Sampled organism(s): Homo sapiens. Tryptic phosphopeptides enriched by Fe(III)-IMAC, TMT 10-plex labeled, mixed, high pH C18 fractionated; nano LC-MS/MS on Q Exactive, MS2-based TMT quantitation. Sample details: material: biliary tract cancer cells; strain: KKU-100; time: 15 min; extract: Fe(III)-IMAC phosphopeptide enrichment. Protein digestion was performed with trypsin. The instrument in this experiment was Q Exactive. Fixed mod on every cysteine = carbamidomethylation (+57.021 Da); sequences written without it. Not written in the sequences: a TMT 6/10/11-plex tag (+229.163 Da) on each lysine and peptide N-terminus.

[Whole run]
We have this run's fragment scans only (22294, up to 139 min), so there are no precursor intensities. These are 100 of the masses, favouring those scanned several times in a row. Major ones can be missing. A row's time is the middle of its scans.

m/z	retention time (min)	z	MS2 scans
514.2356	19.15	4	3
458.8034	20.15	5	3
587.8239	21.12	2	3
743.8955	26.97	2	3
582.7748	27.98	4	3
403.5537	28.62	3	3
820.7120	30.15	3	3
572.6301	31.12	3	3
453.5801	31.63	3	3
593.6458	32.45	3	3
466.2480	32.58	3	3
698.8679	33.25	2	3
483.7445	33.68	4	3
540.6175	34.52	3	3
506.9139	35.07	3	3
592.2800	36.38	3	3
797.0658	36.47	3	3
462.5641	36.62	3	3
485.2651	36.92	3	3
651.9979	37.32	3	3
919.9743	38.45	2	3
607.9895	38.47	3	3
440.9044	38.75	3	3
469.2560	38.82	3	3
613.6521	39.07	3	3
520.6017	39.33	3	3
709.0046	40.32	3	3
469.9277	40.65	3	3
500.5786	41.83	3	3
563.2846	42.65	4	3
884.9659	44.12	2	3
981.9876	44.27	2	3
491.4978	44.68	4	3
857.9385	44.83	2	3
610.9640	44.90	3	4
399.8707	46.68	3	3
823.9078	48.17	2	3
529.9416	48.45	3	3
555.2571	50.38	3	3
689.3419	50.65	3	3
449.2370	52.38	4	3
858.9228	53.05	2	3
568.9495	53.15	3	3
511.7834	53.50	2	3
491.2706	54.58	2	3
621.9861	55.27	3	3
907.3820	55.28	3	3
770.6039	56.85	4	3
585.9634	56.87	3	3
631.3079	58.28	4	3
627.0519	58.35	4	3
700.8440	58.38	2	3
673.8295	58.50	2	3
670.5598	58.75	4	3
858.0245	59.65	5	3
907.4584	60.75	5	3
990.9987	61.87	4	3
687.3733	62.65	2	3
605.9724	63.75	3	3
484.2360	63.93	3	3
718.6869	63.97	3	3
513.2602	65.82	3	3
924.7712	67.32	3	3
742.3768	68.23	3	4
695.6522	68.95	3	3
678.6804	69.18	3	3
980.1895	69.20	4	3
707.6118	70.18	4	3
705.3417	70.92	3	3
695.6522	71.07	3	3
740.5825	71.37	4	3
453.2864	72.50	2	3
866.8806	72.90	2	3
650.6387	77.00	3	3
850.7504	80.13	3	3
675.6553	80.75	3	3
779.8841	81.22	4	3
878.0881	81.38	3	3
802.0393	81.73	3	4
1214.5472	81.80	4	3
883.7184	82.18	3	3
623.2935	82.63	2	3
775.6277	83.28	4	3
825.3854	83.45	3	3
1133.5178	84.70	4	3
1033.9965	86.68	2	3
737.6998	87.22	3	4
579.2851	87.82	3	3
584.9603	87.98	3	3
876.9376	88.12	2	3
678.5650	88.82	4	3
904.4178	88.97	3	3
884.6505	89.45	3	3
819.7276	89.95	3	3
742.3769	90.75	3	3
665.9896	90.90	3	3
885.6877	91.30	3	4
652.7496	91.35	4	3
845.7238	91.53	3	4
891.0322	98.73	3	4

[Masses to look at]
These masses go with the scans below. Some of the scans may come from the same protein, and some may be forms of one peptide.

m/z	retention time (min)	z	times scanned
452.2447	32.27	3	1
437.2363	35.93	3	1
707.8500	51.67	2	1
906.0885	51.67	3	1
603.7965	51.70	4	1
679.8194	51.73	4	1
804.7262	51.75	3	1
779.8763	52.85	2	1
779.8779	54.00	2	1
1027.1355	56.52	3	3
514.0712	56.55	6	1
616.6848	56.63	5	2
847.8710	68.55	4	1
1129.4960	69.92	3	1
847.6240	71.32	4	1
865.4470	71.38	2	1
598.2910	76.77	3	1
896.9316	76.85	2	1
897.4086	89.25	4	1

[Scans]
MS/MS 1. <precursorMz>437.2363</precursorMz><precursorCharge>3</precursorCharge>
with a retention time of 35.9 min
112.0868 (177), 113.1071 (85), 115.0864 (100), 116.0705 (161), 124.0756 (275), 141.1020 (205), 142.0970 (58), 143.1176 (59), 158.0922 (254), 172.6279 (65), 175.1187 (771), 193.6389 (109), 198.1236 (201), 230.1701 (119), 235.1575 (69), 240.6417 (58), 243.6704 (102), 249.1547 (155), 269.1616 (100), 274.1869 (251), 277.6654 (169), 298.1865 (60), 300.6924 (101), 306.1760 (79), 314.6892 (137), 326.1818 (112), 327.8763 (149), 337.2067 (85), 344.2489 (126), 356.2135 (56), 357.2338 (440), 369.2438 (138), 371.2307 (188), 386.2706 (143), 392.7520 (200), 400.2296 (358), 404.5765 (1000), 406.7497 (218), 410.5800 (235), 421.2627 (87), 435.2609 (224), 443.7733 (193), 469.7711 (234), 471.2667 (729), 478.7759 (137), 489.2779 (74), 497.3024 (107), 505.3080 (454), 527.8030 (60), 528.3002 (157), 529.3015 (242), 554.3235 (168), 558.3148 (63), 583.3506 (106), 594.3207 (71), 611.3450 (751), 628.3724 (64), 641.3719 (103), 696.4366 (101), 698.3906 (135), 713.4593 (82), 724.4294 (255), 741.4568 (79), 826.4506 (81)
Peak labels:
- 175.12: y1
- 274.19: y2
- 386.27: b1
- 193.64: b1^2+
- 628.37: b4
- 314.69: b4^2+
- 741.46: b5
- 371.23: b5^2+
- 406.75: b6^2+
- 435.26: b7^2+
- 158.09: y1-NH3
- 400.23: y4-H3PO4
- 471.27: y5-H3PO4
- 641.37: y7-H3PO4
- 698.39: y8-H3PO4
- 826.45: y9-H3PO4
- 497.30: b2-NH3
- 249.15: b2-NH3^2+
- 554.32: b3-NH3
- 277.67: b3-NH3^2+
- 611.35: b4-NH3
- 306.18: b4-NH3^2+
- 724.43: b5-NH3
- 469.77: b8-H3PO4^2+
- 713.46: a5
- 404.58: p-H3PO4^3+
- 112.09: imm R-NH3
- 230.17: whole tag
Proposed peptides:
#1 RQGGLAGS[Phospho]VR (99%)
From: Caveolae-associated protein 3 (CAVIN3, Q969G5)

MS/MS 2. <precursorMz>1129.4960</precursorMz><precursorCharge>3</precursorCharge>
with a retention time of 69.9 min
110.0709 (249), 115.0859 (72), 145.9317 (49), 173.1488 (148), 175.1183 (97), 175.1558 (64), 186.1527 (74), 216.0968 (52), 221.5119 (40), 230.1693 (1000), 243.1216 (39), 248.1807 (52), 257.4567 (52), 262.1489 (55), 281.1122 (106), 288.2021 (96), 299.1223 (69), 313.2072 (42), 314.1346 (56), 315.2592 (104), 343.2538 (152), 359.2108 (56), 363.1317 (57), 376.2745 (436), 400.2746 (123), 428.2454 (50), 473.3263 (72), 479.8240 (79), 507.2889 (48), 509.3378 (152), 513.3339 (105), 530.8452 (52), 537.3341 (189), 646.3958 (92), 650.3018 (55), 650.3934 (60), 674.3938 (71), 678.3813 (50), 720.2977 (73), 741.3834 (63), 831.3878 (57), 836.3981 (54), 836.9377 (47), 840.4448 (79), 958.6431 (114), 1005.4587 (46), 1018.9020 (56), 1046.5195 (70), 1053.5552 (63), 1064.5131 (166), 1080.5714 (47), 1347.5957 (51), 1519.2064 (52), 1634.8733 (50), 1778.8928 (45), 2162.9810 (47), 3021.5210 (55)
Peak labels:
- 376.27: y1
- 840.44: y4
- 1053.56: y6
- 343.25: b1
- 400.27: b2
- 537.33: b3
- 674.39: b4
- 1046.52: b8-H2O
- 315.26: a1
- 509.34: a3
- 646.40: a4
- 110.07: imm H
- 230.17: whole tag
Proposed peptides:
#1 IGHHSTSDDS[Phospho]SAYRS[Phospho]VDEVNYWDK (15%)
#2 IGHHSTSDDS[Phospho]S[Phospho]AYRSVDEVNYWDK (10%)
#3 IGHHSTSDDSS[Phospho]AYRS[Phospho]VDEVNYWDK (10%)
#4 IGHHSTSDDS[Phospho]SAY[Phospho]RSVDEVNYWDK (5%)
Same sequence; the site is what is uncertain.
From: 2-oxoisovalerate dehydrogenase subunit alpha, mitochondrial (BCKDHA, P12694), if the peptide is right

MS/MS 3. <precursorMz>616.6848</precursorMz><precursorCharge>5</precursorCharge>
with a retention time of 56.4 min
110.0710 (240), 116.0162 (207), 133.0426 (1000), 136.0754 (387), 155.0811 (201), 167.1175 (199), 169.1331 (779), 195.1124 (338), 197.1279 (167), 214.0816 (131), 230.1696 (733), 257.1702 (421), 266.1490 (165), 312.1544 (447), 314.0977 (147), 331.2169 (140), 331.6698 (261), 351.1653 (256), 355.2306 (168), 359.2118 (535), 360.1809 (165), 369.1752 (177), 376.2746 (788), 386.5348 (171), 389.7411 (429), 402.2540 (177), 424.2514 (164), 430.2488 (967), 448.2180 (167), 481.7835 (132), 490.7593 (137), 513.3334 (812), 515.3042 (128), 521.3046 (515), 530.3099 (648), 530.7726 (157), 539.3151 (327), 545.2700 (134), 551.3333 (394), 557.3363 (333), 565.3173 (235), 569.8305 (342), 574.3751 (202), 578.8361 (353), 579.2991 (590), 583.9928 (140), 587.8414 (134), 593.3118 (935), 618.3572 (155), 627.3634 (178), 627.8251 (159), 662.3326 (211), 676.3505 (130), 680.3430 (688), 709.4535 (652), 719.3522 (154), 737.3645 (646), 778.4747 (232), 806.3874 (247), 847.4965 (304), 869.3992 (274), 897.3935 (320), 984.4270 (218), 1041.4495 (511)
Peak labels:
- 376.27: y1
- 513.33: y2
- 257.17: y2^2+
- 709.45: y4
- 355.23: y4^2+
- 530.77: y7^2+
- 579.30: y8^2+
- 386.53: y8^3+
- 627.83: y9^2+
- 676.35: y10^2+
- 359.21: b1
- 430.25: b2
- 593.31: b3
- 680.34: b4
- 737.36: b5
- 897.39: b6
- 984.43: b7
- 1041.45: b8
- 778.47: y5-H3PO4
- 389.74: y5-H3PO4^2+
- 481.78: y7-H3PO4^2+
- 530.31: y8-H3PO4^2+
- 578.84: y9-H3PO4^2+
- 627.36: y10-H3PO4^2+
- 662.33: b4-H2O
- 719.35: b5-H2O
- 331.22: a1
- 402.25: a2
- 565.32: a3
- 869.40: a6
- 155.08: internal-GP
- 167.12: internal-PP-CO
- 169.13: internal-PV-CO
- 195.11: internal-PP
- 197.13: internal-PV
- 312.15: internal-PVD
- 369.18: internal-GPVD
- 110.07: imm H
- 133.04: imm C(cam)
- 136.08: imm Y
- 230.17: whole tag
Proposed peptides:
#1 EAYSGCSGPVDSECPPPPSS[Phospho]PVHK (99%)
From: Actin filament-associated protein 1 (AFAP1, Q8N556)

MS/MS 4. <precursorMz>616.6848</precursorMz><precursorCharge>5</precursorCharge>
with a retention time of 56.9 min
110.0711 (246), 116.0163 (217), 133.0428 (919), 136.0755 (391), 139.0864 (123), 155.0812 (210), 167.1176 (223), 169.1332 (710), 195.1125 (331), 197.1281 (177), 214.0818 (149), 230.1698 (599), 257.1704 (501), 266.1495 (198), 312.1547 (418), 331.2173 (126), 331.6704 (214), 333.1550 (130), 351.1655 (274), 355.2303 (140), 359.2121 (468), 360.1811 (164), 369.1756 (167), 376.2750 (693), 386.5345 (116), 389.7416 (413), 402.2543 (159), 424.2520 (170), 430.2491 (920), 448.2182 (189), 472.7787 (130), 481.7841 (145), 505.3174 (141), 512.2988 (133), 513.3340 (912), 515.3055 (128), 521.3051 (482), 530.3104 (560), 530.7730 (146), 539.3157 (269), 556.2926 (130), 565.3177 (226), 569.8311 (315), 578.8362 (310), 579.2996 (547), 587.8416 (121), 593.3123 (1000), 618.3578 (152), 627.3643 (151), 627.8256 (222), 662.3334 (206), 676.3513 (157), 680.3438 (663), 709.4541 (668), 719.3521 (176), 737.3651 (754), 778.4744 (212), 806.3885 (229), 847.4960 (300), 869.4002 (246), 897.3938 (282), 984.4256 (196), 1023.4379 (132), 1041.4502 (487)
Same precursor as scan 3. Recurring here: that scan's y2^2+, y4, y4^2+, y7^2+, y8^2+, y8^3+, y9^2+ and y10^2+.
Peak labels:
- 376.28: y1
- 513.33: y2
- 257.17: y2^2+
- 709.45: y4
- 355.23: y4^2+
- 530.77: y7^2+
- 579.30: y8^2+
- 386.53: y8^3+
- 627.83: y9^2+
- 676.35: y10^2+
- 359.21: b1
- 430.25: b2
- 593.31: b3
- 680.34: b4
- 737.37: b5
- 897.39: b6
- 984.43: b7
- 1041.45: b8
- 778.47: y5-H3PO4
- 389.74: y5-H3PO4^2+
- 481.78: y7-H3PO4^2+
- 530.31: y8-H3PO4^2+
- 578.84: y9-H3PO4^2+
- 627.36: y10-H3PO4^2+
- 662.33: b4-H2O
- 719.35: b5-H2O
- 1023.44: b8-H2O
- 331.22: a1
- 402.25: a2
- 565.32: a3
- 869.40: a6
- 155.08: internal-GP
- 167.12: internal-PP-CO
- 169.13: internal-PV-CO
- 195.11: internal-PP
- 197.13: internal-PV
- 312.15: internal-PVD
- 369.18: internal-GPVD
- 110.07: imm H
- 133.04: imm C(cam)
- 136.08: imm Y
- 230.17: whole tag
Proposed peptides:
#1 EAYSGCSGPVDSECPPPPSS[Phospho]PVHK (99%)
From: Actin filament-associated protein 1 (AFAP1, Q8N556)

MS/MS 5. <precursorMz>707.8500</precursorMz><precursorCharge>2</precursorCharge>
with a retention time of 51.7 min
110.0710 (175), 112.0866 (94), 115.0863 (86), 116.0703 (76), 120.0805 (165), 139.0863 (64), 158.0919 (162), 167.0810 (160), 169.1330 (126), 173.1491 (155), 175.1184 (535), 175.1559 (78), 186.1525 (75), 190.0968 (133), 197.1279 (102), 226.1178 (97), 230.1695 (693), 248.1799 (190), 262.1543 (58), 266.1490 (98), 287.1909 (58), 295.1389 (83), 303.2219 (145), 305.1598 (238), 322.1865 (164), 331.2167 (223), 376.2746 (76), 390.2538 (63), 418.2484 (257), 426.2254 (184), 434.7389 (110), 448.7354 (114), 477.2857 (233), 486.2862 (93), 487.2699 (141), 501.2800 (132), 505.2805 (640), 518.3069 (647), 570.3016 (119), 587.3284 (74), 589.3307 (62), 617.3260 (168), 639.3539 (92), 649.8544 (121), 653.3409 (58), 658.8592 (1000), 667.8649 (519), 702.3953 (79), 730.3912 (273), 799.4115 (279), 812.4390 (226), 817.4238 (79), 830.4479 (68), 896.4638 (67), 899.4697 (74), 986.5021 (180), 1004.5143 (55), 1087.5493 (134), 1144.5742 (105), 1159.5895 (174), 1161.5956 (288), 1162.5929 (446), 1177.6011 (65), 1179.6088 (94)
Peak labels:
- 175.12: y1
- 322.19: y2
- 518.31: y4
- 331.22: b1
- 418.25: b2
- 505.28: b3
- 730.39: b5
- 158.09: y1-NH3
- 305.16: y2-NH3
- 501.28: y4-NH3
- 587.33: y5-H3PO4
- 812.44: y7-H3PO4
- 899.47: y8-H3PO4
- 986.50: y9-H3PO4
- 487.27: b3-H2O
- 799.41: b6-H3PO4
- 896.46: b7-H3PO4
- 303.22: a1
- 390.25: a2
- 477.29: a3
- 702.40: a5
- 658.86: p-H3PO4^2+
- 169.13: internal-PV-CO
- 197.13: internal-PV
- 226.12: internal-PQ
- 112.09: imm R-NH3
- 120.08: imm F
- 230.17: whole tag
Proposed peptides:
#1 TSSPQS[Phospho]PVFR (99%)
From: Actin filament-associated protein 1 (AFAP1, Q8N556)

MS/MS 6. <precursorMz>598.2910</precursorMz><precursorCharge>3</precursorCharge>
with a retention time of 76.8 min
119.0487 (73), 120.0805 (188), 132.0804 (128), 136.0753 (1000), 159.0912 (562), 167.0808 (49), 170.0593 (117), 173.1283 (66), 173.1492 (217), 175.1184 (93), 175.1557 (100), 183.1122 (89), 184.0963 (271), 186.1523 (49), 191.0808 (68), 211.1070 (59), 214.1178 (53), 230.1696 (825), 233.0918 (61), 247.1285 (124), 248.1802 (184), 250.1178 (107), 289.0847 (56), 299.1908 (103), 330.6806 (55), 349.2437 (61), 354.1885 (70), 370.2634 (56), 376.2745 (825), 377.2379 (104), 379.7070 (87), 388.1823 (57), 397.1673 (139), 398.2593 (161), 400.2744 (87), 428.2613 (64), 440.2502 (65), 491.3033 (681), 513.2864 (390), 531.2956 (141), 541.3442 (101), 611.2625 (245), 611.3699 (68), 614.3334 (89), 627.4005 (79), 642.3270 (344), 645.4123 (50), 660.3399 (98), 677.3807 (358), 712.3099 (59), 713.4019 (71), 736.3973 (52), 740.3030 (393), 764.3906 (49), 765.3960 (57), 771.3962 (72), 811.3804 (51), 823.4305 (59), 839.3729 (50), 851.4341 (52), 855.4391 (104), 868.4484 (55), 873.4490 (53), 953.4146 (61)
Peak labels:
- 376.27: y1
- 491.30: y2
- 677.38: y3
- 397.17: b1
- 611.26: b3
- 740.30: b4
- 839.37: b5
- 953.41: b6
- 330.68: y3-NH3^2+
- 398.26: b2-H3PO4
- 513.29: b3-H3PO4
- 642.33: b4-H3PO4
- 855.44: b6-H3PO4
- 712.31: a4
- 811.38: a5
- 214.12: internal-VN
- 136.08: imm Y
- 159.09: imm W
- 230.17: whole tag
Proposed peptides:
#1 S[Phospho]VDEVNYWDK (99%)
From: 2-oxoisovalerate dehydrogenase subunit alpha, mitochondrial (BCKDHA, P12694)

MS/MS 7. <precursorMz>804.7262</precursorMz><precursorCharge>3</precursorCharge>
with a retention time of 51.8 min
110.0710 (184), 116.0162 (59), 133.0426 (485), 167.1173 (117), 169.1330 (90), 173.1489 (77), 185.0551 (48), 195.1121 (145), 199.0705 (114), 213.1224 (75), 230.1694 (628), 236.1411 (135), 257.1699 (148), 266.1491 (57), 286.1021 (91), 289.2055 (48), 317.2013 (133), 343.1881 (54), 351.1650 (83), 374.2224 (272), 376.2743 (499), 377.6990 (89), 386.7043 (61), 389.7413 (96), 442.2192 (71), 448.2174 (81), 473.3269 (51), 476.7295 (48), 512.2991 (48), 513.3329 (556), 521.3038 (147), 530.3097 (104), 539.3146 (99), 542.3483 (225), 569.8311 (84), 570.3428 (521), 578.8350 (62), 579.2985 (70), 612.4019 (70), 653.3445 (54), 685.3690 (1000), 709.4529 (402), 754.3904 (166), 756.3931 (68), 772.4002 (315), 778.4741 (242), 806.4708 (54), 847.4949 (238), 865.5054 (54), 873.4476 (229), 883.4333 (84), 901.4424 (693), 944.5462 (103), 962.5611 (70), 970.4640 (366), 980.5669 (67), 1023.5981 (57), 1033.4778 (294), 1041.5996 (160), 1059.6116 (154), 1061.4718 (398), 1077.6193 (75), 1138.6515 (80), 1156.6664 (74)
Against scan 3, the neutral mass is about 667.23 Da lighter. Recurring here: scan 3's y1, y2, y2^2+, y4 and y8^2+. Moved by the same mass: scan 3's b7 to 317.20 (b1 here), b8 to 374.22 (b2 here).
Peak labels:
- 376.27: y1
- 513.33: y2
- 257.17: y2^2+
- 612.40: y3
- 709.45: y4
- 579.30: y8^2+
- 317.20: b1
- 374.22: b2
- 570.34: b4
- 685.37: b5
- 772.40: b6
- 901.44: b7
- 1061.47: b8
- 778.47: y5-H3PO4
- 389.74: y5-H3PO4^2+
- 865.51: y6-H3PO4
- 962.56: y7-H3PO4
- 1059.61: y8-H3PO4
- 530.31: y8-H3PO4^2+
- 1156.67: y9-H3PO4
- 578.84: y9-H3PO4^2+
- 754.39: b6-H2O
- 883.43: b7-H2O
- 289.21: a1
- 542.35: a4
- 873.45: a7
- 1033.48: a8
- 167.12: internal-PP-CO
- 195.11: internal-PP
- 110.07: imm H
- 133.04: imm C(cam)
- 230.17: whole tag
Proposed peptides:
#1 SGPVDSECPPPPSS[Phospho]PVHK (98%)
From: Actin filament-associated protein 1 (AFAP1, Q8N556)

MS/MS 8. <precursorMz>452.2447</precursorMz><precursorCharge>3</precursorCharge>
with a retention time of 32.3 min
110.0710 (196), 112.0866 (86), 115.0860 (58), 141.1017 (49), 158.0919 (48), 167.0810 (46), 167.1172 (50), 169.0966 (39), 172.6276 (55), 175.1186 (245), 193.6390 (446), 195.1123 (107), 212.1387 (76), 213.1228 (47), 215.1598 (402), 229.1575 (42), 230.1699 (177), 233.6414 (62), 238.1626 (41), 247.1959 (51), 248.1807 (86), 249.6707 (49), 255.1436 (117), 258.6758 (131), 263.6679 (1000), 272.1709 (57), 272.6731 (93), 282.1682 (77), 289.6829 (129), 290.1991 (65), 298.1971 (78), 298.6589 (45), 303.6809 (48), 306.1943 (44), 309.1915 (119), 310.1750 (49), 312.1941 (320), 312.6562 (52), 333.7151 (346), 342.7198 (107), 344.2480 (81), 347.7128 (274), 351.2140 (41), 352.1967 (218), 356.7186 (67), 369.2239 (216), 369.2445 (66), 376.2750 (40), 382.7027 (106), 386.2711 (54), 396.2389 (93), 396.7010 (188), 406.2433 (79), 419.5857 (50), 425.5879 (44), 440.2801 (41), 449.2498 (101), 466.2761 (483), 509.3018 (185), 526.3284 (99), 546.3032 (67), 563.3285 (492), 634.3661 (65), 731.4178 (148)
Peak labels:
- 175.12: y1
- 272.17: y2
- 369.22: y3
- 466.28: y4
- 233.64: y4^2+
- 563.33: y5
- 282.17: y5^2+
- 386.27: b1
- 193.64: b1^2+
- 306.19: b3^2+
- 396.70: b4^2+
- 158.09: y1-NH3
- 255.14: y2-NH3
- 351.21: y3-H2O
- 352.20: y3-NH3
- 449.25: y4-NH3
- 546.30: y5-NH3
- 347.71: b4-H3PO4^2+
- 396.24: b5-H3PO4^2+
- 419.59: p-H3PO4^3+
- 112.09: imm R-NH3
- 230.17: whole tag
Proposed peptides:
#1 RQPT[Phospho]PPPPR (65%)
#2 RQPPT[Phospho]PPPR (10%)
The peaks leave doubt about the order of one residue pair.

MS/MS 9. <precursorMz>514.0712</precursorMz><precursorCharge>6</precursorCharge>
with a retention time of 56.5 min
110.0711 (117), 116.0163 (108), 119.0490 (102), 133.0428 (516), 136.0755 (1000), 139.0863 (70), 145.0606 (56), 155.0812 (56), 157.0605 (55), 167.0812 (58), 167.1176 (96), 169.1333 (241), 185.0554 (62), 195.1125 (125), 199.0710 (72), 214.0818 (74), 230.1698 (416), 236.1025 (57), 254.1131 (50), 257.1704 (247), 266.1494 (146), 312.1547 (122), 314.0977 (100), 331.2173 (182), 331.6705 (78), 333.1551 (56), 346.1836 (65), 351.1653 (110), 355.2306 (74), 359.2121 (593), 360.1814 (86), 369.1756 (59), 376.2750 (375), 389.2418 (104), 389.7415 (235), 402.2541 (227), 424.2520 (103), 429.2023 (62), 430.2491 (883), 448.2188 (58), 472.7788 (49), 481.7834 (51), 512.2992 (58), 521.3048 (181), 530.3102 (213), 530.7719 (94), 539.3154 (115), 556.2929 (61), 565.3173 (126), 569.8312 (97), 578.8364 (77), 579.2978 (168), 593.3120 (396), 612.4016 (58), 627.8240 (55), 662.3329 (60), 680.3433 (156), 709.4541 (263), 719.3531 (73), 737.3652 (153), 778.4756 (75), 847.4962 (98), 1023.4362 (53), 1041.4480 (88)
The same neutral mass as scan 3, in a different charge state and at about the same time. The peaks in common include that scan's b8, y1, y2^2+, y4, y4^2+, y7^2+, y8^2+ and y9^2+.
Peak labels:
- 376.28: y1
- 257.17: y2^2+
- 612.40: y3
- 709.45: y4
- 355.23: y4^2+
- 530.77: y7^2+
- 579.30: y8^2+
- 627.82: y9^2+
- 359.21: b1
- 430.25: b2
- 593.31: b3
- 680.34: b4
- 737.37: b5
- 1041.45: b8
- 778.48: y5-H3PO4
- 389.74: y5-H3PO4^2+
- 481.78: y7-H3PO4^2+
- 530.31: y8-H3PO4^2+
- 578.84: y9-H3PO4^2+
- 662.33: b4-H2O
- 719.35: b5-H2O
- 1023.44: b8-H2O
- 331.22: a1
- 402.25: a2
- 565.32: a3
- 145.06: internal-SG
- 155.08: internal-GP
- 167.12: internal-PP-CO
- 195.11: internal-PP
- 312.15: internal-PVD
- 369.18: internal-GPVD
- 110.07: imm H
- 133.04: imm C(cam)
- 136.08: imm Y
- 230.17: whole tag
Proposed peptides:
#1 EAYSGCSGPVDSECPPPPSS[Phospho]PVHK (99%)
From: Actin filament-associated protein 1 (AFAP1, Q8N556)

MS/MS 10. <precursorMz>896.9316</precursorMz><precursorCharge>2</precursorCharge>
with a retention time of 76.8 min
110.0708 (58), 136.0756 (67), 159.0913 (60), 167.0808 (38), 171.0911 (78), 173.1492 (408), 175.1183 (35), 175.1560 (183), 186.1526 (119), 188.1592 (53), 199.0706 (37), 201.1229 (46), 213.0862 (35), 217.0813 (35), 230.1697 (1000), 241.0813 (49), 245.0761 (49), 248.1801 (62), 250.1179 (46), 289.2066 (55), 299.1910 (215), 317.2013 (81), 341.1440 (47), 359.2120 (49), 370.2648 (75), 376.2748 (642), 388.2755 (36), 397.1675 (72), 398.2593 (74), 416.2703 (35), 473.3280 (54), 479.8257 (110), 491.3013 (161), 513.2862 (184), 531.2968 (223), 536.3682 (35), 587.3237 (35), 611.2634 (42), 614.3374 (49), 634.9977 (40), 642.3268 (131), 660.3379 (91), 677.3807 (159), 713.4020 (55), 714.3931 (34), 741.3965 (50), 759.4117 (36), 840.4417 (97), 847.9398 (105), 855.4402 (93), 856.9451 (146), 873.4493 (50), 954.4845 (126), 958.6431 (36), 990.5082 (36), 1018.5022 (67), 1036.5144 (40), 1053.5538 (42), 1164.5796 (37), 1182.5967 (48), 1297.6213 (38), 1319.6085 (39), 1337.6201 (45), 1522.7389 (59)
Same neutral mass as scan 6, at another charge and at about the same time. Shared peaks include scan 6's b1, b3, y1, y2 and y3.
Peak labels:
- 376.27: y1
- 491.30: y2
- 677.38: y3
- 840.44: y4
- 954.48: y5
- 1053.55: y6
- 1182.60: y7
- 1297.62: y8
- 397.17: b1
- 611.26: b3
- 1164.58: y7-H2O
- 398.26: b2-H3PO4
- 513.29: b3-H3PO4
- 642.33: b4-H3PO4
- 741.40: b5-H3PO4
- 855.44: b6-H3PO4
- 1018.50: b7-H3PO4
- 1319.61: b9-H3PO4
- 847.94: p-H3PO4^2+
- 136.08: imm Y
- 159.09: imm W
- 230.17: whole tag
Proposed peptides:
#1 S[Phospho]VDEVNYWDK (99%)
From: 2-oxoisovalerate dehydrogenase subunit alpha, mitochondrial (BCKDHA, P12694)

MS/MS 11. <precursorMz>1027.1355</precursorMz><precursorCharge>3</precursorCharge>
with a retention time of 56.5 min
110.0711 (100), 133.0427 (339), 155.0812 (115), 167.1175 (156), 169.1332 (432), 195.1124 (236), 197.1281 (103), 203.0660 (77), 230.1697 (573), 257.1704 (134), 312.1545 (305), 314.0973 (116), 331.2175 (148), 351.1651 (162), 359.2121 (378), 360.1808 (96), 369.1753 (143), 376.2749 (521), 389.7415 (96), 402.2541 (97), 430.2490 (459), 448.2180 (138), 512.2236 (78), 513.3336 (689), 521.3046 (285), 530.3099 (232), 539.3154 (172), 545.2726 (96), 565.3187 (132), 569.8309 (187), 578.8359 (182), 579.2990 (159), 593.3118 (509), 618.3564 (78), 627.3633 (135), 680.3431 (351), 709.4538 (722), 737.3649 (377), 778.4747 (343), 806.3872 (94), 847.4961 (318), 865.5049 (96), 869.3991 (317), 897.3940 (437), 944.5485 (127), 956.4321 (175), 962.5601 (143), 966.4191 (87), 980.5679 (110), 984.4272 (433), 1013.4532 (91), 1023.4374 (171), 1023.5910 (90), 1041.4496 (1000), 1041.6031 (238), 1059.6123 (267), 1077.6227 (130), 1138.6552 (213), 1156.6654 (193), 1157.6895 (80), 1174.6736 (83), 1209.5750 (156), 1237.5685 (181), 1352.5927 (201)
The same neutral mass as scan 9, in a different charge state and at about the same time. The peaks in common include scan 9's b3, b4, b5, b8, y1, y2^2+, y4 and y8^2+.
Peak labels:
- 376.27: y1
- 513.33: y2
- 257.17: y2^2+
- 709.45: y4
- 579.30: y8^2+
- 359.21: b1
- 430.25: b2
- 593.31: b3
- 680.34: b4
- 737.36: b5
- 897.39: b6
- 984.43: b7
- 1041.45: b8
- 1237.57: b10
- 1352.59: b11
- 778.47: y5-H3PO4
- 389.74: y5-H3PO4^2+
- 865.50: y6-H3PO4
- 962.56: y7-H3PO4
- 1059.61: y8-H3PO4
- 530.31: y8-H3PO4^2+
- 1156.67: y9-H3PO4
- 578.84: y9-H3PO4^2+
- 627.36: y10-H3PO4^2+
- 966.42: b7-H2O
- 1023.44: b8-H2O
- 331.22: a1
- 402.25: a2
- 565.32: a3
- 869.40: a6
- 956.43: a7
- 1013.45: a8
- 1209.58: a10
- 155.08: internal-GP
- 167.12: internal-PP-CO
- 169.13: internal-PV-CO
- 195.11: internal-PP
- 197.13: internal-PV
- 203.07: internal-DS
- 312.15: internal-PVD
- 369.18: internal-GPVD
- 110.07: imm H
- 133.04: imm C(cam)
- 230.17: whole tag
Proposed peptides:
#1 EAYSGCSGPVDSECPPPPSS[Phospho]PVHK (99%)
From: Actin filament-associated protein 1 (AFAP1, Q8N556)

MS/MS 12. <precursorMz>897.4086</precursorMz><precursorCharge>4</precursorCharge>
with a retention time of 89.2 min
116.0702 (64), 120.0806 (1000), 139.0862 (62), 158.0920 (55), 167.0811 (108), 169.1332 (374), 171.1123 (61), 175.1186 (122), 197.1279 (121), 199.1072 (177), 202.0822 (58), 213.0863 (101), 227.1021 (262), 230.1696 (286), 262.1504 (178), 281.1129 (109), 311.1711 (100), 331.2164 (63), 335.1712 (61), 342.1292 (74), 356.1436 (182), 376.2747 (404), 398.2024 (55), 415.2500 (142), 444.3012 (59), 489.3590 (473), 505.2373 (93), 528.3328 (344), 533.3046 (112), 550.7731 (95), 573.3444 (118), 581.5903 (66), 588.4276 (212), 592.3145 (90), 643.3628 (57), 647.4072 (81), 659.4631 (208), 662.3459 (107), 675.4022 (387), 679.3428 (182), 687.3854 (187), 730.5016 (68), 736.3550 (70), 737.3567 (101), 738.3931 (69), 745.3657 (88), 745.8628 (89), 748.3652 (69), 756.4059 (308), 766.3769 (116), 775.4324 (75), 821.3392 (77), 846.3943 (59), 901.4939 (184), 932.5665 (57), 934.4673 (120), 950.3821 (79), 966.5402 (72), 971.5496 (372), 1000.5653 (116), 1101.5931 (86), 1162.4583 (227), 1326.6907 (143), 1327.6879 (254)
Peak labels:
- 376.27: y1
- 489.36: y2
- 588.43: y3
- 659.46: y4
- 730.50: y5
- 331.22: b1
- 444.30: b2
- 573.34: b3
- 687.39: b4
- 756.41: b5-H3PO4
- 966.54: b7-H3PO4
- 311.17: internal-PVN
- 398.20: internal-PVNS
- 230.17: whole tag
Proposed peptides:
#1 TLENS[Phospho]PIS[Phospho]S[Phospho]CDTSDTEGPVPVNSAAVLK (15%)
#2 TLENS[Phospho]PIS[Phospho]SCDTS[Phospho]DTEGPVPVNSAAVLK (10%)
#3 TLENS[Phospho]PISS[Phospho]CDTS[Phospho]DTEGPVPVNSAAVLK (10%)
#4 TLENS[Phospho]PIS[Phospho]SCDT[Phospho]SDTEGPVPVNSAAVLK (5%)
Same sequence; the site is what is uncertain.
From: Actin filament-associated protein 1 (AFAP1, Q8N556), if the peptide is right

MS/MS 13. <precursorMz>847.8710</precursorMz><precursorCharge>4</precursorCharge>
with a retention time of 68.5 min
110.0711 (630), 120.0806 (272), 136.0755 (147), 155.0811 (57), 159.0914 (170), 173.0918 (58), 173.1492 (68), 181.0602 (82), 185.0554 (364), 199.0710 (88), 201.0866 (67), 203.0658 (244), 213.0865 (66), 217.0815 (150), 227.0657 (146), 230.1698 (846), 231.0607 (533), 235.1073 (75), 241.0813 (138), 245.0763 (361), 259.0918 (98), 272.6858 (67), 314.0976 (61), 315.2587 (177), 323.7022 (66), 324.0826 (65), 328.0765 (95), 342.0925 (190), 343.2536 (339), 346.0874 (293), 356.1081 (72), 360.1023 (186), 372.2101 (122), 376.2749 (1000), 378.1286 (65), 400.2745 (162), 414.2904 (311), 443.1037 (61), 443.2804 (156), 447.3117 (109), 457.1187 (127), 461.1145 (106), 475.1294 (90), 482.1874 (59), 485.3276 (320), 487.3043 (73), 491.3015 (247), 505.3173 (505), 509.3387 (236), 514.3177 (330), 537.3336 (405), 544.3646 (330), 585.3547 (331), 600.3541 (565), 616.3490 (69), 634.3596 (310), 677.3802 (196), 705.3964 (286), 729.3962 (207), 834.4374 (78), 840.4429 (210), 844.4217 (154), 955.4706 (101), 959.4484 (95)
Peak labels:
- 376.27: y1
- 491.30: y2
- 677.38: y3
- 840.44: y4
- 343.25: b1
- 400.27: b2
- 537.33: b3
- 372.21: b5-H3PO4^2+
- 315.26: a1
- 509.34: a3
- 110.07: imm H
- 136.08: imm Y
- 159.09: imm W
- 230.17: whole tag
Proposed peptides:
#1 IGHHS[Phospho]TS[Phospho]DDSSAYRSVDEVNYWDK with an M+2 precursor (15%)
#2 IGHHS[Phospho]TSDDS[Phospho]SAYRSVDEVNYWDK with an M+2 precursor (15%)
#3 IGHHS[Phospho]TSDDSSAYRS[Phospho]VDEVNYWDK with an M+2 precursor (10%)
#4 IGHHS[Phospho]TSDDSS[Phospho]AYRSVDEVNYWDK with an M+2 precursor (10%)
Same sequence; the site is what is uncertain.
From: 2-oxoisovalerate dehydrogenase subunit alpha, mitochondrial (BCKDHA, P12694), if the peptide is right

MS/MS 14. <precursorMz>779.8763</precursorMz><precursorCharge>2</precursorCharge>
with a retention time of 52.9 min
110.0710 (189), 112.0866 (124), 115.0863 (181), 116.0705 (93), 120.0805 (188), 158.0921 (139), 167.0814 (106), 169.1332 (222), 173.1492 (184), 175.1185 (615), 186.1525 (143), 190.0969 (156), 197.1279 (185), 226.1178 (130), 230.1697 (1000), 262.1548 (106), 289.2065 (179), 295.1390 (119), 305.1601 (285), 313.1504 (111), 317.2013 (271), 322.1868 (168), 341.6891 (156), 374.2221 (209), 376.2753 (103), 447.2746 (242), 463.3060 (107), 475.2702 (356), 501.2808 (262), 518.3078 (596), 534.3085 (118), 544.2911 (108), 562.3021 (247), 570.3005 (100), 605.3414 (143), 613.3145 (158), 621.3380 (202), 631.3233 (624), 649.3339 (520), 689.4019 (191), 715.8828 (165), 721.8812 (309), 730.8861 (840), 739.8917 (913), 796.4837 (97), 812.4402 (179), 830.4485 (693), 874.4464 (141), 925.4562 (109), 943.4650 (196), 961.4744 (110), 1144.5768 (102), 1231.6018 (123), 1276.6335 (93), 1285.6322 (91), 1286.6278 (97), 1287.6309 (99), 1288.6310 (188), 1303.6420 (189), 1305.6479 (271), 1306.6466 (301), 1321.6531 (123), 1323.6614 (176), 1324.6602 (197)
Against scan 5, this peptide measures about 144.05 Da heavier. The peaks in common include that scan's y1, y2 and y4. Shifted by that mass: that scan's b1 to 475.27 (b3 here), b2 to 562.30 (b4 here), b3 to 649.33 (b5 here), b5 to 874.45 (b7 here).
Peak labels:
- 175.12: y1
- 322.19: y2
- 518.31: y4
- 317.20: b1
- 374.22: b2
- 475.27: b3
- 562.30: b4
- 649.33: b5
- 874.45: b7
- 158.09: y1-NH3
- 305.16: y2-NH3
- 501.28: y4-NH3
- 812.44: y7-H3PO4
- 1144.58: y11-H3PO4
- 544.29: b4-H2O
- 631.32: b5-H2O
- 943.47: b8-H3PO4
- 289.21: a1
- 447.27: a3
- 534.31: a4
- 621.34: a5
- 730.89: p-H3PO4^2+
- 169.13: internal-PV-CO
- 197.13: internal-PV
- 226.12: internal-PQ
- 295.14: internal-SPQ-H2O
- 313.15: internal-SPQ
- 112.09: imm R-NH3
- 120.08: imm F
- 230.17: whole tag
Proposed peptides:
#1 SGTSSPQS[Phospho]PVFR (65%)
#2 SGTSS[Phospho]PQSPVFR (35%)
Same sequence; the site is what is uncertain.
From: Actin filament-associated protein 1 (AFAP1, Q8N556)

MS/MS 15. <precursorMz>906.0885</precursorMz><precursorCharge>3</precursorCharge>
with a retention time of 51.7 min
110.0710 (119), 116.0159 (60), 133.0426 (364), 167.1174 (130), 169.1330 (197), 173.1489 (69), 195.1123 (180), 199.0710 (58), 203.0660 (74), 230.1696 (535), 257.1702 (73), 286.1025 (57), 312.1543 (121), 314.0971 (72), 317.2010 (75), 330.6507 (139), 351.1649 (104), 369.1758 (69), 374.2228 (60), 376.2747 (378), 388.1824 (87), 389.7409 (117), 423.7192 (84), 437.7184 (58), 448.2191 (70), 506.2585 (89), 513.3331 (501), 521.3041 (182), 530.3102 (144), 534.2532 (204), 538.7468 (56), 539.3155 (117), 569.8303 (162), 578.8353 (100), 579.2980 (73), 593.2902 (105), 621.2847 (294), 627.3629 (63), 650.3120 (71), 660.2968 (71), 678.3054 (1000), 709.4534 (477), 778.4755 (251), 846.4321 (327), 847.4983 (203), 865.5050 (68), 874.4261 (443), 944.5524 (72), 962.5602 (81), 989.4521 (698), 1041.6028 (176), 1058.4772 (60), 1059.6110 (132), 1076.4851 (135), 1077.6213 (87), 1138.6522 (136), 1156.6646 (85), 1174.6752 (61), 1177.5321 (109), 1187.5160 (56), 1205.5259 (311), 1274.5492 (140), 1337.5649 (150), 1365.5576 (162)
Against scan 7, this peptide measures about 304.09 Da heavier. Shared peaks include scan 7's b1, b2, y1, y2, y2^2+, y4 and y8^2+. Shifted by that mass: that scan's b4 to 874.43 (b7 here), b5 to 989.45 (b8 here), b6 to 1076.49 (b9 here), b7 to 1205.53 (b10 here), b8 to 1365.56 (b11 here).
Peak labels:
- 376.27: y1
- 513.33: y2
- 257.17: y2^2+
- 709.45: y4
- 579.30: y8^2+
- 317.20: b1
- 374.22: b2
- 534.25: b3
- 621.28: b4
- 678.31: b5
- 874.43: b7
- 989.45: b8
- 1076.49: b9
- 1205.53: b10
- 1365.56: b11
- 778.48: y5-H3PO4
- 389.74: y5-H3PO4^2+
- 865.51: y6-H3PO4
- 962.56: y7-H3PO4
- 1059.61: y8-H3PO4
- 530.31: y8-H3PO4^2+
- 1156.66: y9-H3PO4
- 578.84: y9-H3PO4^2+
- 627.36: y10-H3PO4^2+
- 660.30: b5-H2O
- 1058.48: b9-H2O
- 1187.52: b10-H2O
- 506.26: a3
- 593.29: a4
- 650.31: a5
- 846.43: a7
- 1177.53: a10
- 1337.56: a11
- 167.12: internal-PP-CO
- 195.11: internal-PP
- 203.07: internal-DS
- 312.15: internal-PVD
- 369.18: internal-GPVD
- 110.07: imm H
- 133.04: imm C(cam)
- 230.17: whole tag
Proposed peptides:
#1 SGCSGPVDSECPPPPSS[Phospho]PVHK (99%)
From: Actin filament-associated protein 1 (AFAP1, Q8N556)

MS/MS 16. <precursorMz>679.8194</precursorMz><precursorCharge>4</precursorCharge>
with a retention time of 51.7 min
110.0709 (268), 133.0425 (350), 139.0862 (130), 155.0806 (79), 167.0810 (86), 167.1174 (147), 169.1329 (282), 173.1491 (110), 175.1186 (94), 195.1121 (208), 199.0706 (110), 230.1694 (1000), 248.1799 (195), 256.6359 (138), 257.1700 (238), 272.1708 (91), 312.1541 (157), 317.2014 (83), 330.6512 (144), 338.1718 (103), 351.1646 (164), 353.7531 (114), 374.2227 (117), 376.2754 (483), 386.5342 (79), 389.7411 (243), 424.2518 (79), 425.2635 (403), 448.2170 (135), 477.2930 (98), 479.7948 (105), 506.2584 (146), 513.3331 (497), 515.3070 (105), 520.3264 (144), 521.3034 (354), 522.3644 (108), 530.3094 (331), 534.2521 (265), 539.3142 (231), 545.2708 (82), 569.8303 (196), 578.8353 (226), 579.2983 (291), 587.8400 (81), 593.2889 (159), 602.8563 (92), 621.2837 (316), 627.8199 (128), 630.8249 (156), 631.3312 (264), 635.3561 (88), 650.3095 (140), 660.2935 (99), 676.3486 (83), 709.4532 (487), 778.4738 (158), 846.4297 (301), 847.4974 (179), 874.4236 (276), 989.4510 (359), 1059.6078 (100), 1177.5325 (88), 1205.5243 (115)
Same neutral mass as scan 15, in a different charge state and at about the same time. Shared peaks include scan 15's b7, b8, b10, y1, y2, y2^2+, y4 and y8^2+.
Peak labels:
- 376.28: y1
- 513.33: y2
- 257.17: y2^2+
- 709.45: y4
- 579.30: y8^2+
- 386.53: y8^3+
- 627.82: y9^2+
- 676.35: y10^2+
- 317.20: b1
- 374.22: b2
- 534.25: b3
- 621.28: b4
- 874.42: b7
- 989.45: b8
- 1205.52: b10
- 778.47: y5-H3PO4
- 389.74: y5-H3PO4^2+
- 1059.61: y8-H3PO4
- 530.31: y8-H3PO4^2+
- 578.84: y9-H3PO4^2+
- 660.29: b5-H2O
- 506.26: a3
- 593.29: a4
- 846.43: a7
- 1177.53: a10
- 155.08: internal-GP
- 167.12: internal-PP-CO
- 195.11: internal-PP
- 312.15: internal-PVD
- 110.07: imm H
- 133.04: imm C(cam)
- 230.17: whole tag
Proposed peptides:
#1 SGCSGPVDSECPPPPSS[Phospho]PVHK (99%)
From: Actin filament-associated protein 1 (AFAP1, Q8N556)

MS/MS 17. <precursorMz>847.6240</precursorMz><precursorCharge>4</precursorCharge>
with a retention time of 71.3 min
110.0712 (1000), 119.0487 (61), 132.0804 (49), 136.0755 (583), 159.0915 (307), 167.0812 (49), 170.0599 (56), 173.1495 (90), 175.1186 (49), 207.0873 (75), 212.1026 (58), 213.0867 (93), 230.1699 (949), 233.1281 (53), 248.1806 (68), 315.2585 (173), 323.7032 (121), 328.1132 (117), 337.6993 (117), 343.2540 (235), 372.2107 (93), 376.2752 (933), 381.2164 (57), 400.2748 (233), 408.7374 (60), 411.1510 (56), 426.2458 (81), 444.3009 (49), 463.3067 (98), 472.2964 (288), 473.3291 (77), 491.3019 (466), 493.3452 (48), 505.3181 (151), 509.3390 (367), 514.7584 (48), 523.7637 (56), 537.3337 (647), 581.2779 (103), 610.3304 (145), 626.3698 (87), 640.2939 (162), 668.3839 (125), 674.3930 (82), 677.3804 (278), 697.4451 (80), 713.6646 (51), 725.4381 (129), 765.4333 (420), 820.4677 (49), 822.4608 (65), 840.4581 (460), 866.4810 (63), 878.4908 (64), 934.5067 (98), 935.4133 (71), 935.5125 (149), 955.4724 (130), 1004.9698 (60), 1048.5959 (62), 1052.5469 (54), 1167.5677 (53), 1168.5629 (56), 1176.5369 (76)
Peak labels:
- 376.28: y1
- 491.30: y2
- 677.38: y3
- 343.25: b1
- 400.27: b2
- 537.33: b3
- 674.39: b4
- 337.70: b4^2+
- 372.21: b5-H3PO4^2+
- 523.76: b8-H3PO4^2+
- 581.28: b9-H3PO4^2+
- 315.26: a1
- 509.34: a3
- 110.07: imm H
- 136.08: imm Y
- 159.09: imm W
- 230.17: whole tag
Proposed peptides:
#1 IGHHS[Phospho]TSDDSSAYRS[Phospho]VDEVNYWDK with an M+1 precursor (10%)
#2 IGHHS[Phospho]TSDDSS[Phospho]AYRSVDEVNYWDK with an M+1 precursor (10%)
#3 IGHHS[Phospho]TSDDS[Phospho]SAYRSVDEVNYWDK with an M+1 precursor (10%)
#4 IGHHS[Phospho]TSDDSSAY[Phospho]RSVDEVNYWDK with an M+1 precursor (10%)
Same sequence; the site is what is uncertain.
From: 2-oxoisovalerate dehydrogenase subunit alpha, mitochondrial (BCKDHA, P12694), if the peptide is right

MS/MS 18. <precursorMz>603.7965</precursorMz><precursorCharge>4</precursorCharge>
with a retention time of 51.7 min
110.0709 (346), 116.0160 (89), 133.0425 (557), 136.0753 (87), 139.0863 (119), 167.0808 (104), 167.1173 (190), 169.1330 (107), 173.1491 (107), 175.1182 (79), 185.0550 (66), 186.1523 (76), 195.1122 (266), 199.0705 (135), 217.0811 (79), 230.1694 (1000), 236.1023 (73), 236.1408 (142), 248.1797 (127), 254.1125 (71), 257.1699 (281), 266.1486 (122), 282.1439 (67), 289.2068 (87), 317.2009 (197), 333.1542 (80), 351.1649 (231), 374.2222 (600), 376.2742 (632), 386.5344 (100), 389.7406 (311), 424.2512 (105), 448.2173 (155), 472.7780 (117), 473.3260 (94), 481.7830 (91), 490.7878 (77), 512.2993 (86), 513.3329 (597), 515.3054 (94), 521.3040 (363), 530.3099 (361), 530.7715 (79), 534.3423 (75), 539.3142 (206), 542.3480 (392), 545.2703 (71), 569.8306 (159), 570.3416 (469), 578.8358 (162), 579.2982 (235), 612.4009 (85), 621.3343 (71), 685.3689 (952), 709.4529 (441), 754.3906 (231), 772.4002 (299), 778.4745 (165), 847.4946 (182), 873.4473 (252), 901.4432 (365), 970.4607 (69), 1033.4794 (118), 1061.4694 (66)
Same neutral mass as scan 7, in a different charge state and at about the same time. Recurring here: scan 7's b7, b8, y1, y2, y2^2+, y3, y4 and y8^2+.
Peak labels:
- 376.27: y1
- 513.33: y2
- 257.17: y2^2+
- 612.40: y3
- 709.45: y4
- 530.77: y7^2+
- 579.30: y8^2+
- 386.53: y8^3+
- 317.20: b1
- 374.22: b2
- 570.34: b4
- 685.37: b5
- 772.40: b6
- 901.44: b7
- 1061.47: b8
- 778.47: y5-H3PO4
- 389.74: y5-H3PO4^2+
- 481.78: y7-H3PO4^2+
- 530.31: y8-H3PO4^2+
- 578.84: y9-H3PO4^2+
- 754.39: b6-H2O
- 289.21: a1
- 542.35: a4
- 873.45: a7
- 1033.48: a8
- 167.12: internal-PP-CO
- 195.11: internal-PP
- 199.07: internal-SE-H2O
- 217.08: internal-SE
- 282.14: internal-PPS
- 110.07: imm H
- 133.04: imm C(cam)
- 230.17: whole tag
Proposed peptides:
#1 SGPVDSECPPPPSS[Phospho]PVHK (99%)
From: Actin filament-associated protein 1 (AFAP1, Q8N556)

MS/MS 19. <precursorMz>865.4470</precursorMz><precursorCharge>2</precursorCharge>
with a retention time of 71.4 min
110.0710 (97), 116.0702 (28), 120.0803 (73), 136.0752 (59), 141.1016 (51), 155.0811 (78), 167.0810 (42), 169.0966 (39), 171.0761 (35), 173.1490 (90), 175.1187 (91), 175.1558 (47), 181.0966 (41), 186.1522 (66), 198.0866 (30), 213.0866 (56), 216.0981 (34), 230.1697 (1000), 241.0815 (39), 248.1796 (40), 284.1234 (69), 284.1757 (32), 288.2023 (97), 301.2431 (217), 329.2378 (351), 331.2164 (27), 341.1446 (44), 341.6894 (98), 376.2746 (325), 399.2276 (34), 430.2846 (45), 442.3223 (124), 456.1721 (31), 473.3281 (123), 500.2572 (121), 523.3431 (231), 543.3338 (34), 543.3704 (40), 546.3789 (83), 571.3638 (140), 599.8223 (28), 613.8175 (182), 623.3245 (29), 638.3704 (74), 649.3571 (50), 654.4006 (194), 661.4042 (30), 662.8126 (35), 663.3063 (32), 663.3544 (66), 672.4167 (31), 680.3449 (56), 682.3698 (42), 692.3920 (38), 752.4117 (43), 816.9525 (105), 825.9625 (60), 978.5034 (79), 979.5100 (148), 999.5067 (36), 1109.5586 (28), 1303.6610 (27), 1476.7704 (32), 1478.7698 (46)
Peak labels:
- 376.27: y1
- 523.34: y2
- 638.37: y3
- 752.41: y4
- 978.50: y6
- 329.24: b1
- 442.32: b2
- 571.36: b3
- 1303.66: y9-H3PO4
- 654.40: b4-H3PO4
- 1109.56: b8-H3PO4
- 301.24: a1
- 543.37: a3
- 341.14: internal-PEN
- 456.17: internal-PEND
- 120.08: imm F
- 230.17: whole tag
Proposed peptides:
#1 VIET[Phospho]PENDFK (99%)
From: Nuclear speckle splicing regulatory protein 1 (NSRP1, Q9H0G5)

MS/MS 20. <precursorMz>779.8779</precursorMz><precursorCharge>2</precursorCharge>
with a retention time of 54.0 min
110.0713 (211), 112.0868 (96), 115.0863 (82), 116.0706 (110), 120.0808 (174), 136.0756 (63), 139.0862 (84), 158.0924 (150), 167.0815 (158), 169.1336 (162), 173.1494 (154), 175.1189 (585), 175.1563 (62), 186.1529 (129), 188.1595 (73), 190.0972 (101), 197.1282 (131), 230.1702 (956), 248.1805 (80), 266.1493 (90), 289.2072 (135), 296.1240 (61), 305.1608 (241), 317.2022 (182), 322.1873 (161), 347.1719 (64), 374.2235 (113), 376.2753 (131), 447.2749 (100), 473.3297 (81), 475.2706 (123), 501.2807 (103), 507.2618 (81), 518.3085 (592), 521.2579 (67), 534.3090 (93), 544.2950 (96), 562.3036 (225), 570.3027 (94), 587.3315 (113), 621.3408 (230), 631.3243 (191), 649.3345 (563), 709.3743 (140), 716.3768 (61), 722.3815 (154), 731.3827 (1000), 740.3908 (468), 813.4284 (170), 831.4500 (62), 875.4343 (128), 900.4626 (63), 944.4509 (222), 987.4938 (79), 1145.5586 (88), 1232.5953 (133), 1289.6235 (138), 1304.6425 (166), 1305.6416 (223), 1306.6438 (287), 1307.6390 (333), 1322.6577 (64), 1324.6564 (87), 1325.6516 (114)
Compared with scan 5, this peptide measures about 144.06 Da heavier. The peaks in common include that scan's y1, y2 and y4. Moved by the same mass: that scan's b1 to 475.27 (b3 here), b2 to 562.30 (b4 here), b3 to 649.33 (b5 here).
Peak labels:
- 175.12: y1
- 322.19: y2
- 518.31: y4
- 317.20: b1
- 374.22: b2
- 475.27: b3
- 562.30: b4
- 649.33: b5
- 158.09: y1-NH3
- 305.16: y2-NH3
- 501.28: y4-NH3
- 587.33: y5-H3PO4
- 544.30: b4-H2O
- 631.32: b5-H2O
- 289.21: a1
- 447.27: a3
- 534.31: a4
- 621.34: a5
- 112.09: imm R-NH3
- 120.08: imm F
- 230.17: whole tag
Proposed peptides:
#1 SGTSSPQS[Phospho]PVFR (90%)
#2 SGTSS[Phospho]PQSPVFR (5%)
Same sequence; the site is what is uncertain.
From: Actin filament-associated protein 1 (AFAP1, Q8N556)

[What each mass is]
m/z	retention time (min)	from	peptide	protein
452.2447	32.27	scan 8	RQPT[Phospho]PPPPR (uncertain)	-
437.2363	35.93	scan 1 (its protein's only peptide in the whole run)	RQGGLAGS[Phospho]VR	CAVIN3 (rests on one peptide)
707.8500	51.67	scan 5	TSSPQS[Phospho]PVFR	AFAP1
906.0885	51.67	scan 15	SGCSGPVDSECPPPPSS[Phospho]PVHK	AFAP1
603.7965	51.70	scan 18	SGPVDSECPPPPSS[Phospho]PVHK	AFAP1
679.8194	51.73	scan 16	SGCSGPVDSECPPPPSS[Phospho]PVHK	AFAP1
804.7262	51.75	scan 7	SGPVDSECPPPPSS[Phospho]PVHK	AFAP1
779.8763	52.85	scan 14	SGTSSPQS[Phospho]PVFR (site uncertain)	AFAP1
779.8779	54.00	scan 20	SGTSSPQS[Phospho]PVFR (site uncertain)	AFAP1
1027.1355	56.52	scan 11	EAYSGCSGPVDSECPPPPSS[Phospho]PVHK	AFAP1
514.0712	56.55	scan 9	EAYSGCSGPVDSECPPPPSS[Phospho]PVHK	AFAP1
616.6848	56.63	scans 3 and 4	EAYSGCSGPVDSECPPPPSS[Phospho]PVHK	AFAP1
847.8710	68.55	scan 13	IGHHS[Phospho]TS[Phospho]DDSSAYRSVDEVNYWDK with an M+2 precursor (only a guess)	BCKDHA, if the peptide is right
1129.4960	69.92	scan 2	IGHHSTSDDS[Phospho]SAYRS[Phospho]VDEVNYWDK (only a guess)	BCKDHA, if the peptide is right
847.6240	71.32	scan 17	IGHHS[Phospho]TSDDSSAYRS[Phospho]VDEVNYWDK with an M+1 precursor (only a guess)	BCKDHA, if the peptide is right
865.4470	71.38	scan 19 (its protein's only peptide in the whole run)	VIET[Phospho]PENDFK	NSRP1 (rests on one peptide)
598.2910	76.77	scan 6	S[Phospho]VDEVNYWDK	BCKDHA
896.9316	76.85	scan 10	S[Phospho]VDEVNYWDK	BCKDHA
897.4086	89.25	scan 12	TLENS[Phospho]PIS[Phospho]S[Phospho]CDTSDTEGPVPVNSAAVLK (only a guess)	AFAP1, if the peptide is right

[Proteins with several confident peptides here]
- Scans 3, 4, 5, 7, 9, 11, 14, 15, 16, 18 and 20: 5 peptides of Actin filament-associated protein 1 (AFAP1, Q8N556). These scans cover residues 246-269 and 661-672 of its 730 residues. Scan 12 may belong here too.